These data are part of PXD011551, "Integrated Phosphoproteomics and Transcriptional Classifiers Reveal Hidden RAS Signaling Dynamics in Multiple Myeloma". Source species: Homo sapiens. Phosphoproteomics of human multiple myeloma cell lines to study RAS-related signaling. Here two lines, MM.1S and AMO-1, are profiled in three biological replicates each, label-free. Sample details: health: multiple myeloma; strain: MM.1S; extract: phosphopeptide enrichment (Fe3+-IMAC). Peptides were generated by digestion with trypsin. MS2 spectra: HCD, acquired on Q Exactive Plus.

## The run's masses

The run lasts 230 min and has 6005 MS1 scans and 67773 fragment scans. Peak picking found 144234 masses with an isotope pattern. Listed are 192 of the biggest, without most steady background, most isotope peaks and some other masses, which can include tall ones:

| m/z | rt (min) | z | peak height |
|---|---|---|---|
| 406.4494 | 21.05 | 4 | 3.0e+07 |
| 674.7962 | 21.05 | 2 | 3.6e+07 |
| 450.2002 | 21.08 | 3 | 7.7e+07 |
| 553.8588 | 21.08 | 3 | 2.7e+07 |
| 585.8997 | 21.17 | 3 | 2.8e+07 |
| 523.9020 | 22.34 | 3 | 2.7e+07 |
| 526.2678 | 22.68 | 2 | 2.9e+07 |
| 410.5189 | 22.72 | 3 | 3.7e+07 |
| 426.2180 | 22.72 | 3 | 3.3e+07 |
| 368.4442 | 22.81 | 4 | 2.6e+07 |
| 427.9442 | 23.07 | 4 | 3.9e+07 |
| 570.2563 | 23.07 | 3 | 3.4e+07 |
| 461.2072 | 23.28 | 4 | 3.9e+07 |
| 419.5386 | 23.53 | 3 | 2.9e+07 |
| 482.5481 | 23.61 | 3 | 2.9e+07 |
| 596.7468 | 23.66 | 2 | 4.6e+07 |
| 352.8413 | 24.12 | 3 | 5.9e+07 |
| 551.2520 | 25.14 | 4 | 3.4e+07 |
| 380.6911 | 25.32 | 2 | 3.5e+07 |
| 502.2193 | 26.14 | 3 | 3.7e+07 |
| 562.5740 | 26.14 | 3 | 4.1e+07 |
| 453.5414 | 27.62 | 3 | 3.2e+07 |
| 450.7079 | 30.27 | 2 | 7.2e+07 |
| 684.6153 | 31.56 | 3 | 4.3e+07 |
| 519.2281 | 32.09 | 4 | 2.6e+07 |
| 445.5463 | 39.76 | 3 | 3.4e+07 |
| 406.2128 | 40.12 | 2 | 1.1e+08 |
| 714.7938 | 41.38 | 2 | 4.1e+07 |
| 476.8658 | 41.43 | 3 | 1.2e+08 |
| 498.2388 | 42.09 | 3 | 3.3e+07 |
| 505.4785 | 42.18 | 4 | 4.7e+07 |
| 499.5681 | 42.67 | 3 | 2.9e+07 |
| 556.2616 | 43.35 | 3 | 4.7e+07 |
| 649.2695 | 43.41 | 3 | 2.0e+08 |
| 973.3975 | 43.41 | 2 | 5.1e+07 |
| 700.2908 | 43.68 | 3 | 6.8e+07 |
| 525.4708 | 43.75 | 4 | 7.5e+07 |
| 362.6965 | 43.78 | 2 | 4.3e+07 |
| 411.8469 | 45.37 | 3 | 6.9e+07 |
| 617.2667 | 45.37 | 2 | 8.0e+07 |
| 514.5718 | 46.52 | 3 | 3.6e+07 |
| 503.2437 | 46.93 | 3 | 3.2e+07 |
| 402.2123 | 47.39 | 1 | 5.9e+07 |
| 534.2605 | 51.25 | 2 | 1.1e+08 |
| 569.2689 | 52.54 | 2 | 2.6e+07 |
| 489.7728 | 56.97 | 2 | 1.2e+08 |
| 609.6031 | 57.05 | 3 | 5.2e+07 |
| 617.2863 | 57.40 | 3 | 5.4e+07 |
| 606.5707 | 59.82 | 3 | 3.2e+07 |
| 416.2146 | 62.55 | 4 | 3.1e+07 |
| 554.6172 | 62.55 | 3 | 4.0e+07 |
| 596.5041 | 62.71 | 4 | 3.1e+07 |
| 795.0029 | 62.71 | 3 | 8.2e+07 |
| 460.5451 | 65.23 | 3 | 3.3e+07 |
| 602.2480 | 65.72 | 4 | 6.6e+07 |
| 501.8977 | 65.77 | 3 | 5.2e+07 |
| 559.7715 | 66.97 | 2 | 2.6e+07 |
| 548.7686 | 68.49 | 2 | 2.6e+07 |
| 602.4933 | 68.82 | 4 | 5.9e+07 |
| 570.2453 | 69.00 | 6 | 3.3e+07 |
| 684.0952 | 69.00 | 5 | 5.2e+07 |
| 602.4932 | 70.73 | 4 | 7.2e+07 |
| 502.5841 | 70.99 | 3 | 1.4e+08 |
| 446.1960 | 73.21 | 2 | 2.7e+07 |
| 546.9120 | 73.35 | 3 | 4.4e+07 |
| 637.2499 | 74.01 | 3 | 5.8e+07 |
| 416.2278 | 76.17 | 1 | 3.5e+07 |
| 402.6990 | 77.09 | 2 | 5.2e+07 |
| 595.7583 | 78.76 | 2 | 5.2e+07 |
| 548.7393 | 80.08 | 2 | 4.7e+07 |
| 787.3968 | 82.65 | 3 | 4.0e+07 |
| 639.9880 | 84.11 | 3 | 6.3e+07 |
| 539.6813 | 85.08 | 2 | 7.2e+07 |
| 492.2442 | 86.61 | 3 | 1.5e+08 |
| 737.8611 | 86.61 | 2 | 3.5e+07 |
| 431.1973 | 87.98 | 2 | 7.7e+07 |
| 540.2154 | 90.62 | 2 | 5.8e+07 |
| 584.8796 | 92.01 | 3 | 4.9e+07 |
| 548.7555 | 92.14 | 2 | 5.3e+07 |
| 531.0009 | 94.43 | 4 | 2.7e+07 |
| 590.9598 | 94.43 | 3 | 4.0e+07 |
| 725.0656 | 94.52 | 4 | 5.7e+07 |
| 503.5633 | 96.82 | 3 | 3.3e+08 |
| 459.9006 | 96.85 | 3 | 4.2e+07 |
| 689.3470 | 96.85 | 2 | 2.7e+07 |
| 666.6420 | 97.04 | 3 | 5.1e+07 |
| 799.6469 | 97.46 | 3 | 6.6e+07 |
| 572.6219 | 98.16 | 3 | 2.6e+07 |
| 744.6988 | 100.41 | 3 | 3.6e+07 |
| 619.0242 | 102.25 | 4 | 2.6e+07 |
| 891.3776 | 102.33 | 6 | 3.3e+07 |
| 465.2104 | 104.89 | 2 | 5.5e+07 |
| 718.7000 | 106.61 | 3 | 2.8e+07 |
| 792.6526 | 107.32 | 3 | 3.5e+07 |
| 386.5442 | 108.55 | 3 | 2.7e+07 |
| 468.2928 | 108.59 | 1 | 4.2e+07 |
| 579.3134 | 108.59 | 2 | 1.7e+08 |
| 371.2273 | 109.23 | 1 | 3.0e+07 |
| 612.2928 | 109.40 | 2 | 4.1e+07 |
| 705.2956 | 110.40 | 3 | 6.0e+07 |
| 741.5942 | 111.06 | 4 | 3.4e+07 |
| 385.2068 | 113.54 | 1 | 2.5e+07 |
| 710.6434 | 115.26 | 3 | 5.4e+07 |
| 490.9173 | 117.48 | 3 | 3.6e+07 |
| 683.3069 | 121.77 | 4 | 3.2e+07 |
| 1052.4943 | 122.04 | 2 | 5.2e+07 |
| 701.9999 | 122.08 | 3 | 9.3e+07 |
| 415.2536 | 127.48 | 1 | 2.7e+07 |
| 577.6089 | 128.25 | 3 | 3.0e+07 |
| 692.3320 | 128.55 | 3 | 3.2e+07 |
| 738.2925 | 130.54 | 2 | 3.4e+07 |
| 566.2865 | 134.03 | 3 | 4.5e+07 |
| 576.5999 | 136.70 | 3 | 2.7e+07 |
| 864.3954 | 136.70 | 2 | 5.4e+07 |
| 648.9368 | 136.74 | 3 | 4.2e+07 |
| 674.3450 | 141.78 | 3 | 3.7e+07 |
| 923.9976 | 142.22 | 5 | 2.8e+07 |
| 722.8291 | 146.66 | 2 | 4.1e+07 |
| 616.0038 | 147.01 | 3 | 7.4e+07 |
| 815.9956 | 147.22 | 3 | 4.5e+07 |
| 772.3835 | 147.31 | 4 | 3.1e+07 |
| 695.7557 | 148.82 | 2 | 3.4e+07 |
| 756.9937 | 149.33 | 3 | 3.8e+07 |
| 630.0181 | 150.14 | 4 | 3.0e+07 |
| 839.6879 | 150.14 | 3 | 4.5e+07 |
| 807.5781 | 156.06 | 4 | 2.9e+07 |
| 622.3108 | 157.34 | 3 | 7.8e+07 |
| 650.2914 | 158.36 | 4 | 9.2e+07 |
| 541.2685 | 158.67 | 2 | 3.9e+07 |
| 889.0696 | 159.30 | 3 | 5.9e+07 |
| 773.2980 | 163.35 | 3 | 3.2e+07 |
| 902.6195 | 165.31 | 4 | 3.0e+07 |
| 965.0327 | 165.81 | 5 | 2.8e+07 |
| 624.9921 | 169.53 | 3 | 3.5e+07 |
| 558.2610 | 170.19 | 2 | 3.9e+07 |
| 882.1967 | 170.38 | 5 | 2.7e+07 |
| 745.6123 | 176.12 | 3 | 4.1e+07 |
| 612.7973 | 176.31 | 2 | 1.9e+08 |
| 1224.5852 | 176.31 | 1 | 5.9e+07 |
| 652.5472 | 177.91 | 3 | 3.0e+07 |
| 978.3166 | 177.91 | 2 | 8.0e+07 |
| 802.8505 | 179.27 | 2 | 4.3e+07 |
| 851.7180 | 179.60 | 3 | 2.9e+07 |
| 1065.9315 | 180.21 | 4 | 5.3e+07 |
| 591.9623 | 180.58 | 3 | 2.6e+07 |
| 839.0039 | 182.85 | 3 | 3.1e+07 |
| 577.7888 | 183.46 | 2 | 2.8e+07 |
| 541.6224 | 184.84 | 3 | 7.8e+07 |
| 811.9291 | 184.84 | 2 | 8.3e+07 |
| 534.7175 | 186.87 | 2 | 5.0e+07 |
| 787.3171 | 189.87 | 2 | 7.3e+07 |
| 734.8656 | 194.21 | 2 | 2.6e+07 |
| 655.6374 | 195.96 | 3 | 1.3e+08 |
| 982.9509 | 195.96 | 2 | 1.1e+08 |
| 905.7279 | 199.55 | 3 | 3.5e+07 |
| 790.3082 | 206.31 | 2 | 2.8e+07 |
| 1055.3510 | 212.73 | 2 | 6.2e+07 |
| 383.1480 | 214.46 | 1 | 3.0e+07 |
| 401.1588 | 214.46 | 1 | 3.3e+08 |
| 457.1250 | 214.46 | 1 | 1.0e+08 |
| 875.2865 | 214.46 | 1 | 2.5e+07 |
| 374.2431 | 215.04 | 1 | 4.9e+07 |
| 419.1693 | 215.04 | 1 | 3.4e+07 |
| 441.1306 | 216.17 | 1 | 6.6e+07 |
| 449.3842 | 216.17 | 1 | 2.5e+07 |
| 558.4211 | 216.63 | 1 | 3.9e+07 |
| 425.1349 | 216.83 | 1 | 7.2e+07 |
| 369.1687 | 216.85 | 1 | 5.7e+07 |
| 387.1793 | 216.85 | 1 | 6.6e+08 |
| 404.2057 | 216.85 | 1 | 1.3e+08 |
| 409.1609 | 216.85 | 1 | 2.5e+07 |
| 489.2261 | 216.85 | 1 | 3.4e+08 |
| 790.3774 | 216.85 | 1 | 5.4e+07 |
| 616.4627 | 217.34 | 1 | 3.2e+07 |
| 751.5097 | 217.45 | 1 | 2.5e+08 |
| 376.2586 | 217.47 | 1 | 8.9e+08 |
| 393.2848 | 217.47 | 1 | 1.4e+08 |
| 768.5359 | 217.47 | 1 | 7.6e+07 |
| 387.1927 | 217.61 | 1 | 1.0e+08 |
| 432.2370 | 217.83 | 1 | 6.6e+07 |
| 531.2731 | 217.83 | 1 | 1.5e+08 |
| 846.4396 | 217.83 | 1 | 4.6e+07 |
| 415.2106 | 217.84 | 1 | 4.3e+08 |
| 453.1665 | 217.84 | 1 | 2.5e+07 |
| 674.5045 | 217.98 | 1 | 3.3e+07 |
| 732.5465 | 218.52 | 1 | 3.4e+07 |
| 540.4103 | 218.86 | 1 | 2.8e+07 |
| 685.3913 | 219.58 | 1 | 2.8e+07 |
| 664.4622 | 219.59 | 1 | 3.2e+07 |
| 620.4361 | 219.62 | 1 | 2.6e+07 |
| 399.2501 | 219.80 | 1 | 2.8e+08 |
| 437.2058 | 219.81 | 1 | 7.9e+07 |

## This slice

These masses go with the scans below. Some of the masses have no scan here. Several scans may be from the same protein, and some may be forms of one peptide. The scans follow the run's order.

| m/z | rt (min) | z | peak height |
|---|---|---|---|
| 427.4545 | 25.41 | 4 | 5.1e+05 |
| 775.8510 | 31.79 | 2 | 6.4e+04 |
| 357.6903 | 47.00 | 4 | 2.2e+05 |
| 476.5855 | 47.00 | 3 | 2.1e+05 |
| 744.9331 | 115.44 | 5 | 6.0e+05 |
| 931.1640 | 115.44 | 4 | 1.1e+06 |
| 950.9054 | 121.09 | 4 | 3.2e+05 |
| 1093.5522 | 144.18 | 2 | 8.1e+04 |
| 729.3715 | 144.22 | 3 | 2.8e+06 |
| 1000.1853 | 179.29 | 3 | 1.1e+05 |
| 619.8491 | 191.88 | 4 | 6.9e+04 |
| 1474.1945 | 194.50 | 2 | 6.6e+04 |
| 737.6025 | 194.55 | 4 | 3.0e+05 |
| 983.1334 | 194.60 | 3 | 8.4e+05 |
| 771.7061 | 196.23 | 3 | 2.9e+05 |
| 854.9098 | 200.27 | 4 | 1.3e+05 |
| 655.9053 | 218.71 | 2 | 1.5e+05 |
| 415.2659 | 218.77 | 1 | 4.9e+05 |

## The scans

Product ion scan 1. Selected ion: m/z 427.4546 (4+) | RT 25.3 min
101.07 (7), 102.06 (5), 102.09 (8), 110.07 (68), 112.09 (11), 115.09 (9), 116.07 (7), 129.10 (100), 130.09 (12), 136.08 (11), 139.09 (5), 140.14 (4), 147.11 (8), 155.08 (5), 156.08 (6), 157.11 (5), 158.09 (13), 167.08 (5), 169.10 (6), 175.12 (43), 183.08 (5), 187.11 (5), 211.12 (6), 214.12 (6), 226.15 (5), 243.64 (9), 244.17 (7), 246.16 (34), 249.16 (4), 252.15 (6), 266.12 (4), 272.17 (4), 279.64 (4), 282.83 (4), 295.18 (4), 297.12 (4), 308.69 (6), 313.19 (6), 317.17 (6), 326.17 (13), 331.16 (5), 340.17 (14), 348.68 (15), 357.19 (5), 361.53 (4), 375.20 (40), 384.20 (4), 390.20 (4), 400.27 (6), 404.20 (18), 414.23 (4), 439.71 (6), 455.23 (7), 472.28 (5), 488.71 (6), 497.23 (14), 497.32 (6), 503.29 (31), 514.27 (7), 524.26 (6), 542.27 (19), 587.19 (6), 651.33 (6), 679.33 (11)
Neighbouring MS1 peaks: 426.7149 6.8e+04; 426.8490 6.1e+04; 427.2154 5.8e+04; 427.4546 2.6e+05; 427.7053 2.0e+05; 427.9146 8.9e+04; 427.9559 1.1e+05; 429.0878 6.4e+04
Peptide candidates: {"RS(+79.97)ASASHQADIKEAR": "55%", "RSAS(+79.97)ASHQADIKEAR": "25%", "RSASAS(+79.97)HQADIKEAR": "15%"}
Peak assignments (best match):
Imm-Q: 101.07
Imm-E: 102.06
Imm-H: 110.07
Imm-R-NH3: 112.09
y1-H2O: 157.11
y1-NH3: 158.09
y1: 175.12
y4-NH3++: 243.64
y2: 246.16
y4++: 252.15
internal HQ: 266.12
y5++: 308.69
b7-H3PO4++: 340.17
y3-H2O: 357.19
y3: 375.20
b4-H3PO4: 384.20
b8-H3PO4++: 404.20
b9-H3PO4++: 439.71
b10-H3PO4++: 497.23
y4: 503.29
b6-H3PO4: 542.27
b7-H3PO4: 679.33

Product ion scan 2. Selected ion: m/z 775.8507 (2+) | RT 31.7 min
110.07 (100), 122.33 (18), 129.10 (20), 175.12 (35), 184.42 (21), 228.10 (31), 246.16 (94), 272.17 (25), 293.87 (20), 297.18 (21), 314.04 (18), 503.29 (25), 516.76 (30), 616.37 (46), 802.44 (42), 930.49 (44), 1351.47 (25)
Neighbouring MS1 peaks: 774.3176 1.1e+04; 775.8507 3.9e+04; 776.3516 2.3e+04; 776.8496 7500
Peptide candidates: {"SAS(+79.97)ASHQADIKEAR": "60%", "SASAS(+79.97)HQADIKEAR": "20%", "S(+79.97)ASASHQADIKEAR": "15%"}
Peak assignments (best match):
Imm-H: 110.07
y1: 175.12
b3-H3PO4: 228.10
y2: 246.16
y4: 503.29
y5: 616.37
y7: 802.44
y8: 930.49

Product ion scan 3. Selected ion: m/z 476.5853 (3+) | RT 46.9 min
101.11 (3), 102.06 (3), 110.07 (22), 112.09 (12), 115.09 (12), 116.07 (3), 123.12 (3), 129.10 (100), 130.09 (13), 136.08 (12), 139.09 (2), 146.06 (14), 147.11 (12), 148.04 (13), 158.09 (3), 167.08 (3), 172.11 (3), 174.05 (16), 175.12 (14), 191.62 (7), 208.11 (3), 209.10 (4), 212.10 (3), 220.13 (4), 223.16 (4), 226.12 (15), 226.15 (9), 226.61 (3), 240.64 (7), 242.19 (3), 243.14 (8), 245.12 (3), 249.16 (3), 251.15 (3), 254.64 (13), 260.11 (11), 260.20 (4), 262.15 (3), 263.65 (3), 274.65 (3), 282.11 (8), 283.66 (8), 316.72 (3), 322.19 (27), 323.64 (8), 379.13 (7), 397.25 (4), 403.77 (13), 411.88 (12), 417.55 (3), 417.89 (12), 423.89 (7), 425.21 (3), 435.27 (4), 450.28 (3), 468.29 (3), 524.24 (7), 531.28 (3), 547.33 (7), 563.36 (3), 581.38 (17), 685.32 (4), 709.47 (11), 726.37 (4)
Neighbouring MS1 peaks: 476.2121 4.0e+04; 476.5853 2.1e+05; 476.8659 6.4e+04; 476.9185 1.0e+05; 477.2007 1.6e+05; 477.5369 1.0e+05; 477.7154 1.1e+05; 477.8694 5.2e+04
Peptide candidates: {"KNPS(+79.97)DPKLAHLK": "99%"}
Peak assignments:
a1: 101.11
Imm-H: 110.07
y1-H2O: 129.10
y1-NH3: 130.09
y1: 147.11
b2-NH3: 226.12
y2-H2O: 242.19
b2: 243.14
y2: 260.20
b3-H2O: 322.19
y3: 397.25
y7++: 403.77
internal LAHL: 435.27
y4-H2O: 450.28
y4: 468.29
b5-H3PO4: 524.24
internal PKLAH: 547.33
y5: 581.38
y6: 709.47

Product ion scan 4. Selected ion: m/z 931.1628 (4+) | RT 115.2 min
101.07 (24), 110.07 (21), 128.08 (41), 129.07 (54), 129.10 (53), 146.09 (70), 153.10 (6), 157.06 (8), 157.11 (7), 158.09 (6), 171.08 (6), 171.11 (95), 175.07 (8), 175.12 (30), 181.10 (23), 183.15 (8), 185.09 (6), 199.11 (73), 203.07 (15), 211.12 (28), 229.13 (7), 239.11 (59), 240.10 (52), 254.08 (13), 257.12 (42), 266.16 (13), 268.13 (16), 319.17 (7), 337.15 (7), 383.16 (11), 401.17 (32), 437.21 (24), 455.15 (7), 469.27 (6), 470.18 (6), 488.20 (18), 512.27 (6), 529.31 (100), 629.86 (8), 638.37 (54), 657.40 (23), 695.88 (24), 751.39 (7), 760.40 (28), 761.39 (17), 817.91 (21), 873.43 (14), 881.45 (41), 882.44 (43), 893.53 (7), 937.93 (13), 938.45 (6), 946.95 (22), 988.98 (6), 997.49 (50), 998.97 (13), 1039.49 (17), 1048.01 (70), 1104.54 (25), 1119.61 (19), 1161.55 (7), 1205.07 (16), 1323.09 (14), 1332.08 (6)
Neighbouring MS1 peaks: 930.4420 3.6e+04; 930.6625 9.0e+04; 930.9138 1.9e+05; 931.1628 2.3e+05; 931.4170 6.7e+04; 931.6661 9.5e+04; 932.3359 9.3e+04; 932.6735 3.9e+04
Peptide candidates: {"QQPT(+79.97)PTSDSSSDSNLTTEEDEDRPEVHKPISGR as its M+2 isotope": "35%", "QQPTPTS(+79.97)DSSSDSNLTTEEDEDRPEVHKPISGR as its M+2 isotope": "15%", "QQPTPTSDS(+79.97)SSDSNLTTEEDEDRPEVHKPISGR as its M+2 isotope": "10%", "QQPTPTSDSS(+79.97)SDSNLTTEEDEDRPEVHKPISGR as its M+2 isotope": "10%"}
Peak assignments (best match):
a1: 101.07
Imm-H: 110.07
internal SS-H2O: 157.06
y1-H2O: 157.11
y1-NH3: 158.09
internal PT-CO: 171.11
internal SS: 175.07
y1: 175.12
internal PT-H2O: 181.10
internal PT: 199.11
internal SD: 203.07
a2: 229.13
b2-H2O: 239.11
b2-NH3: 240.10
b2: 257.12
internal HK: 266.16
y3: 319.17
b3-NH3: 337.15
internal PTSD: 401.17
b4-H3PO4: 437.21
internal PTSDS: 488.20
y5-NH3: 512.27
y5: 529.31
y11-NH3++: 629.86
y11++: 638.37
y6: 657.40
y12++: 695.88
y13-H2O++: 751.39
y13++: 760.40
y14++: 817.91
y15-H2O++: 873.43
y15++: 882.44
y8: 893.53
y16-NH3++: 938.45
y16++: 946.95
y17-NH3++: 988.98
y17++: 997.49
y18-NH3++: 1039.49
y18++: 1048.01
y19++: 1104.54
y10: 1119.61
y21++: 1205.07

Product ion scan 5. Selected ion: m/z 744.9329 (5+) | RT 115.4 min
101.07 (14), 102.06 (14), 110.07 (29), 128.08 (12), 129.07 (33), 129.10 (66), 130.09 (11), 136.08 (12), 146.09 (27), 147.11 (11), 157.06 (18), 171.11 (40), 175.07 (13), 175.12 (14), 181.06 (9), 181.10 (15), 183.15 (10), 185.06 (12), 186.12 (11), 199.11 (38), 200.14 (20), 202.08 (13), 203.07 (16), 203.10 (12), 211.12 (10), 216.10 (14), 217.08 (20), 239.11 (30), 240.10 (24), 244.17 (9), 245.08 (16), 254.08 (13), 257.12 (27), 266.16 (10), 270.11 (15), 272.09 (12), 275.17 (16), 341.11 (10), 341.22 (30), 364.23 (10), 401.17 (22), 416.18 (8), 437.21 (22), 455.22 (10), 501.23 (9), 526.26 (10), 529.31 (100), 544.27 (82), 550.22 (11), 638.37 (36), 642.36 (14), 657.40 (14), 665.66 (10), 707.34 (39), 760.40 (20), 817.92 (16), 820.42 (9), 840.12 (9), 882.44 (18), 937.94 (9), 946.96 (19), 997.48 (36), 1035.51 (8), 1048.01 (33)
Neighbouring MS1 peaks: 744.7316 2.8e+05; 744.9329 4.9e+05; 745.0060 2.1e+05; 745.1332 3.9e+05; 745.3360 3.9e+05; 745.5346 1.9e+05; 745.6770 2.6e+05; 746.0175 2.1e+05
Peptide candidates: {"QQPTPTS(+79.97)DSSSDSNLTTEEDEDRPEVHKPISGR as its M+1 isotope": "15%", "QQPTPTSDS(+79.97)SSDSNLTTEEDEDRPEVHKPISGR as its M+1 isotope": "15%", "QQPTPTSDSS(+79.97)SDSNLTTEEDEDRPEVHKPISGR as its M+1 isotope": "15%", "QQPTPTSDSSS(+79.97)DSNLTTEEDEDRPEVHKPISGR as its M+1 isotope": "15%"}
Peak assignments (best match):
a1: 101.07
Imm-E: 102.06
Imm-H: 110.07
y1: 175.12
b2-H2O: 239.11
b2-NH3: 240.10
b2: 257.12
b4-H2O: 437.21
b4: 455.22
y5: 529.31
y11++: 638.37
y6: 657.40
y13++: 760.40
y14++: 817.92
y15++: 882.44
y16++: 946.96
y17++: 997.48
y18++: 1048.01

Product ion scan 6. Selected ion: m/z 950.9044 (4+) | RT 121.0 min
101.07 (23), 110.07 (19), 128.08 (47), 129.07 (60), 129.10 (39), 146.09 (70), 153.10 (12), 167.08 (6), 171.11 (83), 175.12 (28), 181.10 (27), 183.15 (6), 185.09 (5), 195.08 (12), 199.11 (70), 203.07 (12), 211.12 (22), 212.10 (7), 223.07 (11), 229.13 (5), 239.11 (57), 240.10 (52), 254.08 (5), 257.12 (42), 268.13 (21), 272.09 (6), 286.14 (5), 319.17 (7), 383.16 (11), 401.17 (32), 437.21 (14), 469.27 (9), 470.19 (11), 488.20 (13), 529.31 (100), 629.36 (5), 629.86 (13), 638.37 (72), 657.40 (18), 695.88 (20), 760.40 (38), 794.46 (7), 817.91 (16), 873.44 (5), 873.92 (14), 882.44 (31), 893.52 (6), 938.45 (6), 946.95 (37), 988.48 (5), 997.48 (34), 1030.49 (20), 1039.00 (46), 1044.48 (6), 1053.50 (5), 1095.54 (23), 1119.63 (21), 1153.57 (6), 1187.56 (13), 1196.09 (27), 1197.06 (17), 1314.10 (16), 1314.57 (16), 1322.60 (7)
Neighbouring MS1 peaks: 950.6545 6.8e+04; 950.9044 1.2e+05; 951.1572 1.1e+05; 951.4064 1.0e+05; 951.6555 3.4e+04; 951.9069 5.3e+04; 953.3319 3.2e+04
Peptide candidates: {"QQPT(+79.97)PTSDSSSDSNLT(+79.97)TEEDEDRPEVHKPISGR as its M+1 isotope": "25%", "QQPT(+79.97)PTSDSSSDSNLTT(+79.97)EEDEDRPEVHKPISGR as its M+1 isotope": "15%", "QQPTPTS(+79.97)DSSSDSNLT(+79.97)TEEDEDRPEVHKPISGR as its M+1 isotope": "5%", "QQPTPTSDS(+79.97)SSDSNLT(+79.97)TEEDEDRPEVHKPISGR as its M+1 isotope": "5%"}
Peak assignments (best match):
a1: 101.07
Imm-H: 110.07
internal PT-CO: 171.11
y1: 175.12
internal PT-H2O: 181.10
internal PT: 199.11
internal SD: 203.07
a2: 229.13
b2-H2O: 239.11
b2-NH3: 240.10
b2: 257.12
internal PTS-H2O: 268.13
internal PTS: 286.14
y3: 319.17
internal PTSD: 401.17
b4-H3PO4: 437.21
internal PTSDS: 488.20
y5: 529.31
y11-H2O++: 629.36
y11-NH3++: 629.86
y11++: 638.37
y6: 657.40
y12++: 695.88
y13++: 760.40
y7: 794.46
y14++: 817.91
y15-H2O++: 873.44
y15-NH3++: 873.92
y15++: 882.44
y8: 893.52
y16-NH3++: 938.45
y16++: 946.95
y17-H2O++: 988.48
y17++: 997.48
y18-H3PO4++: 1039.00
y19-H3PO4++: 1095.54
y10: 1119.63
y21-H3PO4++: 1196.09

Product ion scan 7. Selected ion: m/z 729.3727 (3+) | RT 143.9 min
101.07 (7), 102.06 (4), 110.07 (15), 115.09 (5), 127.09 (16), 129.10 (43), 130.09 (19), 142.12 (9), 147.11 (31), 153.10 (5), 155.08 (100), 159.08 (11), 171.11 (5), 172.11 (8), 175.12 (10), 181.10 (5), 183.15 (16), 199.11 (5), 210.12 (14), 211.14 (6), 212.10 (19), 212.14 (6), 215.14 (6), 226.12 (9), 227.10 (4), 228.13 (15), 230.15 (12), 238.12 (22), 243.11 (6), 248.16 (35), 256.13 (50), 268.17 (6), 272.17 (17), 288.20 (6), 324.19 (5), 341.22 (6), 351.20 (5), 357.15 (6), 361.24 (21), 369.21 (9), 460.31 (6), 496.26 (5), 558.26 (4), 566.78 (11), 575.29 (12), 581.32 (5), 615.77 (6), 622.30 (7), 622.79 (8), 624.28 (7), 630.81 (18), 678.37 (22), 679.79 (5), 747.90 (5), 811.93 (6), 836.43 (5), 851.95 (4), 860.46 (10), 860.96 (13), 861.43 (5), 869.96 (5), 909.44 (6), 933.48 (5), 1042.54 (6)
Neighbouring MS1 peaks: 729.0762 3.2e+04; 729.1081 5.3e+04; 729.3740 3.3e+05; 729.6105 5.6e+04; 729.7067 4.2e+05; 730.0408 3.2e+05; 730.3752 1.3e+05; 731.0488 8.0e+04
Peptide candidates: {"IPGTPGAGGRLS(+79.97)PENNQVLTK": "99%"}
Peak assignments:
Imm-Q: 101.07
Imm-E: 102.06
y1-H2O: 129.10
y1-NH3: 130.09
y1: 147.11
a2: 183.15
b2: 211.14
internal PGA: 226.12
y2-H2O: 230.15
internal PGT-H2O: 238.12
internal GAGG: 243.11
y2: 248.16
internal PGT: 256.13
b3: 268.17
a4: 341.22
b4-H2O: 351.20
internal NNQ: 357.15
y3: 361.24
b4: 369.21
y4: 460.31
internal PGAGGR: 496.26
y14-H3PO4++: 747.90
y16-H3PO4++: 811.93
y17-H3PO4++: 860.46
y17-H3PO4++ M+1: 860.96
y17++: 909.44
y9: 1042.54

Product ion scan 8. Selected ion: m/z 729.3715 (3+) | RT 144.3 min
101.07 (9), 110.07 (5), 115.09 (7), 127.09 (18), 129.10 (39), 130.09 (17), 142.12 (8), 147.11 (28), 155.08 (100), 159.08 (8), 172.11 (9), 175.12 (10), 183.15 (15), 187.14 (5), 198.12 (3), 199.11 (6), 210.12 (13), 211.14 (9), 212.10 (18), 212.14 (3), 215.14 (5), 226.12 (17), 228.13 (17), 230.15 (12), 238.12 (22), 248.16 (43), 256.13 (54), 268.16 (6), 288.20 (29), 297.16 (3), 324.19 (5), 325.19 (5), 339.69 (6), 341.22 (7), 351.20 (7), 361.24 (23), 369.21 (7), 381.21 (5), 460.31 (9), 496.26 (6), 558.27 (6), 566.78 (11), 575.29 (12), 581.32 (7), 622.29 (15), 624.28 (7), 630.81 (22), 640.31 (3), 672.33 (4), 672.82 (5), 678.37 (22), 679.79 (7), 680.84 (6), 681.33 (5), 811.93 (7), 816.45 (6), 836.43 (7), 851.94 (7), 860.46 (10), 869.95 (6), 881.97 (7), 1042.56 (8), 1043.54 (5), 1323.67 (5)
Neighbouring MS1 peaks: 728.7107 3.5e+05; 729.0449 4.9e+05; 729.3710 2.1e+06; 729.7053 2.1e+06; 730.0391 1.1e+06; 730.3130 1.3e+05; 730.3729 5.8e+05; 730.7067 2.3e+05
The same precursor as scan 7 and at about the same time. Recurring here: that scan's b2, b3, b4, y1, y2, y3, y4 and y9.
Peptide candidates: {"IPGTPGAGGRLS(+79.97)PENNQVLTK": "99%"}
Peak assignments:
Imm-Q: 101.07
y1-H2O: 129.10
y1-NH3: 130.09
y1: 147.11
a2: 183.15
b2: 211.14
internal PGA: 226.12
y2-H2O: 230.15
internal PGT-H2O: 238.12
y2: 248.16
internal PGT: 256.13
b3: 268.16
a4: 341.22
b4-H2O: 351.20
y3: 361.24
b4: 369.21
y4: 460.31
internal PGAGGR: 496.26
y18+++: 640.31
y16-H3PO4++: 811.93
y7: 816.45
y17-H3PO4++: 860.46
y9: 1042.56

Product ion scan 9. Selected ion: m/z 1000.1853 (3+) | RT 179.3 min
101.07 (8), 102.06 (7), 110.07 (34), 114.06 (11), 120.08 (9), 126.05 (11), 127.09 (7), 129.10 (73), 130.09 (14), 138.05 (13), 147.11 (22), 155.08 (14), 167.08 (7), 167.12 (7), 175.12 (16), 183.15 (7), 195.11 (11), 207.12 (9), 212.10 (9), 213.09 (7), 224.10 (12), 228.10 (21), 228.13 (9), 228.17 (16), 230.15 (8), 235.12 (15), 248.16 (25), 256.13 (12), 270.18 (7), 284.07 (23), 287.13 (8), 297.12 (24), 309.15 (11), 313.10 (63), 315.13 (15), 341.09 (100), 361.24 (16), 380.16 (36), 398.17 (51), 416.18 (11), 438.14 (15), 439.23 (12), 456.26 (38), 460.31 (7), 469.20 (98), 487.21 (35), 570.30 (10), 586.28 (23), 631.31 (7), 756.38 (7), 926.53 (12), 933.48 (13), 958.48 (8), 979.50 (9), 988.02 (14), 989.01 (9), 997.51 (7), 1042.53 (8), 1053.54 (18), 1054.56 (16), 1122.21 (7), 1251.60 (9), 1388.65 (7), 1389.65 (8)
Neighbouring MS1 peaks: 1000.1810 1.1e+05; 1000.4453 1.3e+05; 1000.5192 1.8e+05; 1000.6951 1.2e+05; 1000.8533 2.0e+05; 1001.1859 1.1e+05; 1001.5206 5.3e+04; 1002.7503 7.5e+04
Relative to scan 7, the neutral mass is about 812.44 Da heavier. Shared peaks include that scan's y1, y2, y3 and y4.
Peptide candidates: {"(+42.01)-ANSTAVVKIPGTPGAGGRLS(+79.97)PENNQVLTK": "75%", "(+42.01)-ANSTAVVKIPGT(+79.97)PGAGGRLSPENNQVLTK": "10%"}
Peak assignments (best match):
Imm-Q: 101.07
Imm-E: 102.06
b1: 114.06
y1-H2O: 129.10
y1-NH3: 130.09
y1: 147.11
b2: 228.10
y2-H2O: 230.15
y2: 248.16
internal PGT: 256.13
internal AVV: 270.18
a3: 287.13
b3-H2O: 297.12
b3: 315.13
y3: 361.24
b4-H2O: 398.17
b4: 416.18
y4: 460.31
b5-H2O: 469.20
b5: 487.21
b6: 586.28
b9: 926.53
y20-H3PO4++: 988.02

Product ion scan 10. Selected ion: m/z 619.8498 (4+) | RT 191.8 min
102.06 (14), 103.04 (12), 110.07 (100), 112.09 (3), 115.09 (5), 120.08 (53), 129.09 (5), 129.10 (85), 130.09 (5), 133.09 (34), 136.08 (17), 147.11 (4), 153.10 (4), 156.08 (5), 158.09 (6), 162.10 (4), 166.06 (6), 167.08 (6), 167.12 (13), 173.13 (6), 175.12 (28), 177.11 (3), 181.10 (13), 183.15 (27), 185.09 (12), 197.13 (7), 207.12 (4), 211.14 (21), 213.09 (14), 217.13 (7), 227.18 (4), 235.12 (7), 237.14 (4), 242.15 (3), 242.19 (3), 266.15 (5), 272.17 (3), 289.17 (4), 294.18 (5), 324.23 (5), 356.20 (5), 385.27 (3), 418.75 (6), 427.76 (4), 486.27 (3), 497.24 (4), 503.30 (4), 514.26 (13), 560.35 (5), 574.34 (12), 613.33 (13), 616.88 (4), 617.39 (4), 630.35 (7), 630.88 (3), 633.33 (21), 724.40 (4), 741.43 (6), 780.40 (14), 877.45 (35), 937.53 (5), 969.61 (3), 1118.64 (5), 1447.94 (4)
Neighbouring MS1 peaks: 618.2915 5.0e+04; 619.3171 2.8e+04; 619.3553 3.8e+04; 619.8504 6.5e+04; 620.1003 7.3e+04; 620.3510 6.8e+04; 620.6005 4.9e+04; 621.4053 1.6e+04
Peptide candidates: {"REVEVKLT(+79.97)PLILKPFGNSISR": "99%"}
Peak assignments:
Imm-E: 102.06
Imm-R-NH3: 112.09
Imm-F: 120.08
y1-NH3: 158.09
y1: 175.12
internal PLI: 324.23
b7-H2O++: 418.75
b7++: 427.76
b4-NH3: 497.24
b4: 514.26
b10-H3PO4++: 574.34
b5: 613.33
b11-H3PO4++: 630.88
y6: 633.33
b6-NH3: 724.40
b6: 741.43
y7: 780.40
y8: 877.45
y10: 1118.64

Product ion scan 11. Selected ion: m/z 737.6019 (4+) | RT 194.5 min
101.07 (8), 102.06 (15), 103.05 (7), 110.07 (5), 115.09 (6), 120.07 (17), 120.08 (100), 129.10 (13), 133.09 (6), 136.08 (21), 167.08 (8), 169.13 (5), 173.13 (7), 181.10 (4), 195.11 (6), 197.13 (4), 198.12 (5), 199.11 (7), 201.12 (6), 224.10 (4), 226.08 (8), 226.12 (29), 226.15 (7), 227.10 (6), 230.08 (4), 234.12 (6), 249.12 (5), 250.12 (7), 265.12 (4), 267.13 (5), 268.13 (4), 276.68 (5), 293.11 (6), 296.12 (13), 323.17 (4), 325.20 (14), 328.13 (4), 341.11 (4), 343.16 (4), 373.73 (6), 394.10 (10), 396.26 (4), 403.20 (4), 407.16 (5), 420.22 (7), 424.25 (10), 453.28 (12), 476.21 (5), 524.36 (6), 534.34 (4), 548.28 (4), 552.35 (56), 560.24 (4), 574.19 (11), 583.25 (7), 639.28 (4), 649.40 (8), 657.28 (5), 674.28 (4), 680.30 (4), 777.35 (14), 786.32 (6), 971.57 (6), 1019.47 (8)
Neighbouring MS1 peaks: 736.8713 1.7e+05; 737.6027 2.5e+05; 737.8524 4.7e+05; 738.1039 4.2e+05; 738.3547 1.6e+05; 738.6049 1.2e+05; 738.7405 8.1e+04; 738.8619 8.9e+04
Peptide candidates: {"KPQVVPPPQQNDLEIPES(+79.97)PTYENFT": "75%", "KPQVVPPPQQNDLEIPESPT(+79.97)YENFT": "10%", "KPQVVPPPQQNDLEIPESPTY(+79.97)ENFT": "5%"}
Peak assignments (best match):
Imm-Q: 101.07
y1-H2O: 102.06
y1: 120.07
Imm-F: 120.08
Imm-Y: 136.08
internal VP-CO: 169.13
internal PT-H2O: 181.10
internal PP: 195.11
internal VP: 197.13
internal PQ-CO: 198.12
internal PT: 199.11
internal PQ: 226.12
b2: 226.15
internal PE: 227.10
internal ND: 230.08
y2-H2O: 249.12
internal TY: 265.12
y2: 267.13
b5++: 276.68
internal YE: 293.11
internal PPQ: 323.17
b6++: 325.20
internal NDL: 343.16
b7++: 373.73
internal PES(+79.97): 394.10
internal YEN: 407.16
internal PPPQ: 420.22
internal PQVV: 424.25
b4: 453.28
a5: 524.36
b5-H2O: 534.34
internal PPPQQ: 548.28
b5: 552.35
internal PQQND: 583.25
b6: 649.40
internal PPQQND: 680.30
b9: 971.57

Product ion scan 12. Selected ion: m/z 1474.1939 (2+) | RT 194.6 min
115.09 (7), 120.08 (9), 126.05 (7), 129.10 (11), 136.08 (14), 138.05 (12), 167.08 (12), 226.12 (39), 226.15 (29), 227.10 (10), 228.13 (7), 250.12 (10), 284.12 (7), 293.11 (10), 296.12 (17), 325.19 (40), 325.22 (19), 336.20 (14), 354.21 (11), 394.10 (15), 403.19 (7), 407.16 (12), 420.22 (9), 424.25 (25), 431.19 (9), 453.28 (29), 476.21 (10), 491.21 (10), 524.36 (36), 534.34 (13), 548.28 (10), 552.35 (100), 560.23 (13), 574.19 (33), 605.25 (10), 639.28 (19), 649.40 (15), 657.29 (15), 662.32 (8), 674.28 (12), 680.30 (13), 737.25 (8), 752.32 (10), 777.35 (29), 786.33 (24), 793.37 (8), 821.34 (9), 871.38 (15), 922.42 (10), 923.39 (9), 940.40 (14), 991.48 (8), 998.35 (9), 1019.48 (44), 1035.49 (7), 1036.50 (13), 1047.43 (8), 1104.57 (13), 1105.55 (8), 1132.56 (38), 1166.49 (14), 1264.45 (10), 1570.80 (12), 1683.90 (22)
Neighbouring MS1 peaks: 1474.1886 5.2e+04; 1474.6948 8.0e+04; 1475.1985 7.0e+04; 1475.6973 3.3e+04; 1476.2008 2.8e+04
Peptide candidates: {"KPQVVPPPQQNDLEIPES(+79.97)PTYENFT": "90%"}
Peak assignments:
Imm-F: 120.08
Imm-Y: 136.08
b2: 226.15
internal PQV: 325.19
b3-H2O: 336.20
b3: 354.21
internal PES(+79.97): 394.10
internal YEN: 407.16
internal PPPQ: 420.22
internal PQVV: 424.25
b4: 453.28
internal PTYE: 491.21
a5: 524.36
b5-H2O: 534.34
internal PPPQQ: 548.28
b5: 552.35
internal PTYEN: 605.25
b6: 649.40
internal PPPQQN: 662.32
internal PPQQND: 680.30
internal PTYENF: 752.32
y7: 871.38
y8-H3PO4: 940.40
y10-H3PO4: 1166.49
y10: 1264.45
b14: 1570.80
b15: 1683.90

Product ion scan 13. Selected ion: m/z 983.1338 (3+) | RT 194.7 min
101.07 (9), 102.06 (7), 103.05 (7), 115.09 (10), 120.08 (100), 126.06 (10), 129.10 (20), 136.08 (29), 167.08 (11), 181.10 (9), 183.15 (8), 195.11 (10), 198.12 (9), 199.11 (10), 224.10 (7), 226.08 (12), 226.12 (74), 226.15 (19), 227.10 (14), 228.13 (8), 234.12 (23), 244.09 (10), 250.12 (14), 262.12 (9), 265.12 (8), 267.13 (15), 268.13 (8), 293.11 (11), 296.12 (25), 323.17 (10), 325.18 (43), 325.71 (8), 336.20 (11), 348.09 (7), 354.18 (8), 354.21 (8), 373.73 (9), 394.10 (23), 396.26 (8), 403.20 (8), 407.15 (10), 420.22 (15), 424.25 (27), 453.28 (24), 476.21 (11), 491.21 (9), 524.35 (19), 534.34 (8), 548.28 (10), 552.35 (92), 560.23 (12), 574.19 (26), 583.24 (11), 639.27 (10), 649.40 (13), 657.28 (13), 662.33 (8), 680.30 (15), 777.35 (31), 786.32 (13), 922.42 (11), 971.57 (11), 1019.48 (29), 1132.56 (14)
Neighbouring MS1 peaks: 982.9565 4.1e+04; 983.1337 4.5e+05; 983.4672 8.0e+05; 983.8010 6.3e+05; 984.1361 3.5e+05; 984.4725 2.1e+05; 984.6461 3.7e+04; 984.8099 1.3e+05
Same neutral mass as scan 12, in a different charge state and at about the same time. The peaks in common include scan 12's b2, b3, b4, b5 and b6.
Peptide candidates: {"KPQVVPPPQQNDLEIPES(+79.97)PTYENFT": "75%", "KPQVVPPPQQNDLEIPESPT(+79.97)YENFT": "10%"}
Peak assignments (best match):
Imm-Q: 101.07
y1-H2O: 102.06
Imm-F: 120.08
Imm-Y: 136.08
b2: 226.15
y2: 267.13
internal PPQ: 323.17
b3-H2O: 336.20
internal PQQ: 354.18
b3: 354.21
b7++: 373.73
internal PES(+79.97): 394.10
internal YEN: 407.15
internal PPPQ: 420.22
internal PQVV: 424.25
b4: 453.28
internal PTYE: 491.21
a5: 524.35
b5-H2O: 534.34
internal PPPQQ: 548.28
b5: 552.35
internal PQQND: 583.24
b6: 649.40
internal PPPQQN: 662.33
internal PPQQND: 680.30
b9: 971.57

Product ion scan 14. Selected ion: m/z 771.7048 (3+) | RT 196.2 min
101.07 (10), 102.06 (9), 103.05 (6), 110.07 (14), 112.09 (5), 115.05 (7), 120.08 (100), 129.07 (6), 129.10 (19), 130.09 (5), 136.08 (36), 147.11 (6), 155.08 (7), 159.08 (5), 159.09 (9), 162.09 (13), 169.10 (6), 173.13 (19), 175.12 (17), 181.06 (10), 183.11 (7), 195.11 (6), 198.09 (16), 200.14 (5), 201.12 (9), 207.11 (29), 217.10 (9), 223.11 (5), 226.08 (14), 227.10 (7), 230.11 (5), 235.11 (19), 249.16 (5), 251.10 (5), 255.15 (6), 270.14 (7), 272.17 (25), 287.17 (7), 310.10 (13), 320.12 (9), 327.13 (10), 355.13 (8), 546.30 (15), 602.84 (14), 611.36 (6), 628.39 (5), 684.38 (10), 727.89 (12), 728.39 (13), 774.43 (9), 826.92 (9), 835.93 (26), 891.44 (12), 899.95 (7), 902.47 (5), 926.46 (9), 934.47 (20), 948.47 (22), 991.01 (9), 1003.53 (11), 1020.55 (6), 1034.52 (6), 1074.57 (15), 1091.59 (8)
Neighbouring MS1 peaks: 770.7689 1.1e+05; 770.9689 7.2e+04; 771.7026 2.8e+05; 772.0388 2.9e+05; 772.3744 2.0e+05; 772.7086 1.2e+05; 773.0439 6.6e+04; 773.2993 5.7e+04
Peptide candidates: {"FSLS(+79.97)QESSYIATQYSLRPR": "90%", "FSLSQES(+79.97)SYIATQYSLRPR": "5%"}
Peak assignments (best match):
Imm-Q: 101.07
Imm-E: 102.06
Imm-R-NH3: 112.09
Imm-F: 120.08
Imm-Y: 136.08
internal SL-CO: 173.13
y1: 175.12
internal SL-H2O: 183.11
internal SL: 201.12
a2: 207.11
b2-H2O: 217.10
internal SY-CO: 223.11
internal TQ: 230.11
b2: 235.11
internal SY: 251.10
y2-NH3: 255.15
y2: 272.17
y9++: 546.30
y10++: 602.84
y5-NH3: 611.36
y5: 628.39
y11++: 684.38
y12++: 727.89
y12++ M+1: 728.39
y6-NH3: 774.43
y14-H2O++: 826.92
y14++: 835.93
y15-NH3++: 891.44
y15++: 899.95
y7-NH3: 902.47
y16-H3PO4++: 934.47
y17-H3PO4++: 991.01
y8-NH3: 1003.53
y8: 1020.55
y18-H3PO4++: 1034.52
y9-NH3: 1074.57
y9: 1091.59

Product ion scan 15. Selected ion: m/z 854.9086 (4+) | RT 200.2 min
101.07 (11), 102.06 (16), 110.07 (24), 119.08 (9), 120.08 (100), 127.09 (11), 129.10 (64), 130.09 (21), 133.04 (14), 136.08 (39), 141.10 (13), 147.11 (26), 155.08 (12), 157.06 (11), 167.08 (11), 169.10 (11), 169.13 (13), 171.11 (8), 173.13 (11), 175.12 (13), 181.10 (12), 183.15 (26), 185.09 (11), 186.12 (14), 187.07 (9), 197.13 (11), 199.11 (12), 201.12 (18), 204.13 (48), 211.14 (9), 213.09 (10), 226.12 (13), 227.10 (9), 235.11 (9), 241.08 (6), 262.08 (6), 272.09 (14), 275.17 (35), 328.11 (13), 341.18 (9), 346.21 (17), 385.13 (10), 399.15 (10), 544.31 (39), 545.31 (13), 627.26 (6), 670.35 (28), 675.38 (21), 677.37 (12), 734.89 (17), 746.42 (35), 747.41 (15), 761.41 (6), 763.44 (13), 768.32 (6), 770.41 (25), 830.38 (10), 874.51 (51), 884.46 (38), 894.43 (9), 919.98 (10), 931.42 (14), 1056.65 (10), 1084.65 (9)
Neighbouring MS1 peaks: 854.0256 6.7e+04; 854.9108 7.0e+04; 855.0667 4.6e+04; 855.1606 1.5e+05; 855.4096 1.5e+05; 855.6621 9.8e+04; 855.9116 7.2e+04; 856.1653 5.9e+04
Peptide candidates: {"YRELLAKPIGPDDAIDALSSDFTC(+57.02)GS(+79.97)PTAAGK": "98%"}
Peak assignments:
Imm-E: 102.06
Imm-F: 120.08
internal GP-CO: 127.09
y1-H2O: 129.10
y1-NH3: 130.09
Imm-C(cam): 133.04
Imm-Y: 136.08
y1: 147.11
internal GP: 155.08
internal IG: 171.11
internal LS-CO: 173.13
internal PT-H2O: 181.10
internal PI-CO: 183.15
internal PD-CO: 185.09
y2-H2O: 186.12
internal DA: 187.07
internal PT: 199.11
internal LS: 201.12
y2: 204.13
internal PI: 211.14
internal PD: 213.09
internal TC(+57.02): 262.08
y3: 275.17
internal PDD: 328.11
internal PTAA: 341.18
y4: 346.21
internal GPDD: 385.13
internal PDDA: 399.15
y6: 544.31
y8-H3PO4: 670.35
b5: 675.38
b12++: 677.37
b13++: 734.89
b6: 746.42
b14-H2O++: 761.41
y8: 768.32
b14++: 770.41
y9-H3PO4: 830.38
b7: 874.51
b16++: 884.46
b17++: 919.98
y10-H3PO4: 931.42
a9: 1056.65
b9: 1084.65

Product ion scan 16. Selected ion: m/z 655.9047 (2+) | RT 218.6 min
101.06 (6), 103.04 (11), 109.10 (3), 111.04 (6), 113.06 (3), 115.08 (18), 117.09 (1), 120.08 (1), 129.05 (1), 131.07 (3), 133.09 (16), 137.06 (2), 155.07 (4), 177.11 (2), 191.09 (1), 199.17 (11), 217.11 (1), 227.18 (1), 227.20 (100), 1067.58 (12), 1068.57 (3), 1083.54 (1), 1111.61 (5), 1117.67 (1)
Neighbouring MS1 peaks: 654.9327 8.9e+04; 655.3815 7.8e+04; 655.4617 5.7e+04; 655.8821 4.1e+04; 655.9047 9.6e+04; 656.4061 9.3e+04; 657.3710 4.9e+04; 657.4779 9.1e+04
Peptide candidates: none found

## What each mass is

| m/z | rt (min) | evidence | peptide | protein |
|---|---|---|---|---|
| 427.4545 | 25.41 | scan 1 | RS(+79.97)ASASHQADIKEAR (site uncertain) | LBR |
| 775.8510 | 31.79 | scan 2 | SAS(+79.97)ASHQADIKEAR (site uncertain) | LBR |
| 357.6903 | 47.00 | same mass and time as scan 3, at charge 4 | KNPS(+79.97)DPKLAHLK | LBR |
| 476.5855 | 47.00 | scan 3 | KNPS(+79.97)DPKLAHLK | LBR |
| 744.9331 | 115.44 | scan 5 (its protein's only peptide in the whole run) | QQPTPTS(+79.97)DSSSDSNLTTEEDEDRPEVHKPISGR as its M+1 isotope (only a guess) | LY9, if the peptide is right (rests on one peptide) |
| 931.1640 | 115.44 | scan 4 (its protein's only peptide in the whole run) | QQPT(+79.97)PTSDSSSDSNLTTEEDEDRPEVHKPISGR as its M+2 isotope (only a guess) | LY9, if the peptide is right (rests on one peptide) |
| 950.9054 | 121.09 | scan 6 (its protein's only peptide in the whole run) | QQPT(+79.97)PTSDSSSDSNLT(+79.97)TEEDEDRPEVHKPISGR as its M+1 isotope (only a guess) | LY9, if the peptide is right (rests on one peptide) |
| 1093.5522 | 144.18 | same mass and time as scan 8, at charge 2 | IPGTPGAGGRLS(+79.97)PENNQVLTK | TAF12 |
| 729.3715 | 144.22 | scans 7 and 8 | IPGTPGAGGRLS(+79.97)PENNQVLTK | TAF12 |
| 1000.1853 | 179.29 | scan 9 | (+42.01)-ANSTAVVKIPGTPGAGGRLS(+79.97)PENNQVLTK (site uncertain) | TAF12 |
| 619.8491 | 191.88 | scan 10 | REVEVKLT(+79.97)PLILKPFGNSISR | LBR |
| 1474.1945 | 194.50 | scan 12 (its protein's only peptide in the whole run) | KPQVVPPPQQNDLEIPES(+79.97)PTYENFT | LY9 (rests on one peptide) |
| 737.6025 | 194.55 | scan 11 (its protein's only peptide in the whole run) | KPQVVPPPQQNDLEIPES(+79.97)PTYENFT (site uncertain) | LY9 (rests on one peptide) |
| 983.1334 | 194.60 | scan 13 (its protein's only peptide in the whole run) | KPQVVPPPQQNDLEIPES(+79.97)PTYENFT (site uncertain) | LY9 (rests on one peptide) |
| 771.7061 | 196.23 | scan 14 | FSLS(+79.97)QESSYIATQYSLRPR (site uncertain) | LBR |
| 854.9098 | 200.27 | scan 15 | YRELLAKPIGPDDAIDALSSDFTC(+57.02)GS(+79.97)PTAAGK | CAST (or a close relative) |
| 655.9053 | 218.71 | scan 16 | unassigned | - |
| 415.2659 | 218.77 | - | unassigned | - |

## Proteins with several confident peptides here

- Scans 1, 2, 3, 10 and 14: 5 peptides of Delta(14)-sterol reductase LBR (LBR, Q14739). These scans cover residues 96-131, 153-171 and 513-524 of its 615 residues.
- Scans 7, 8 and 9: 2 peptides of Transcription initiation factor TFIID subunit 12 (TAF12, Q16514). These scans cover residues 32-60 of its 161 residues.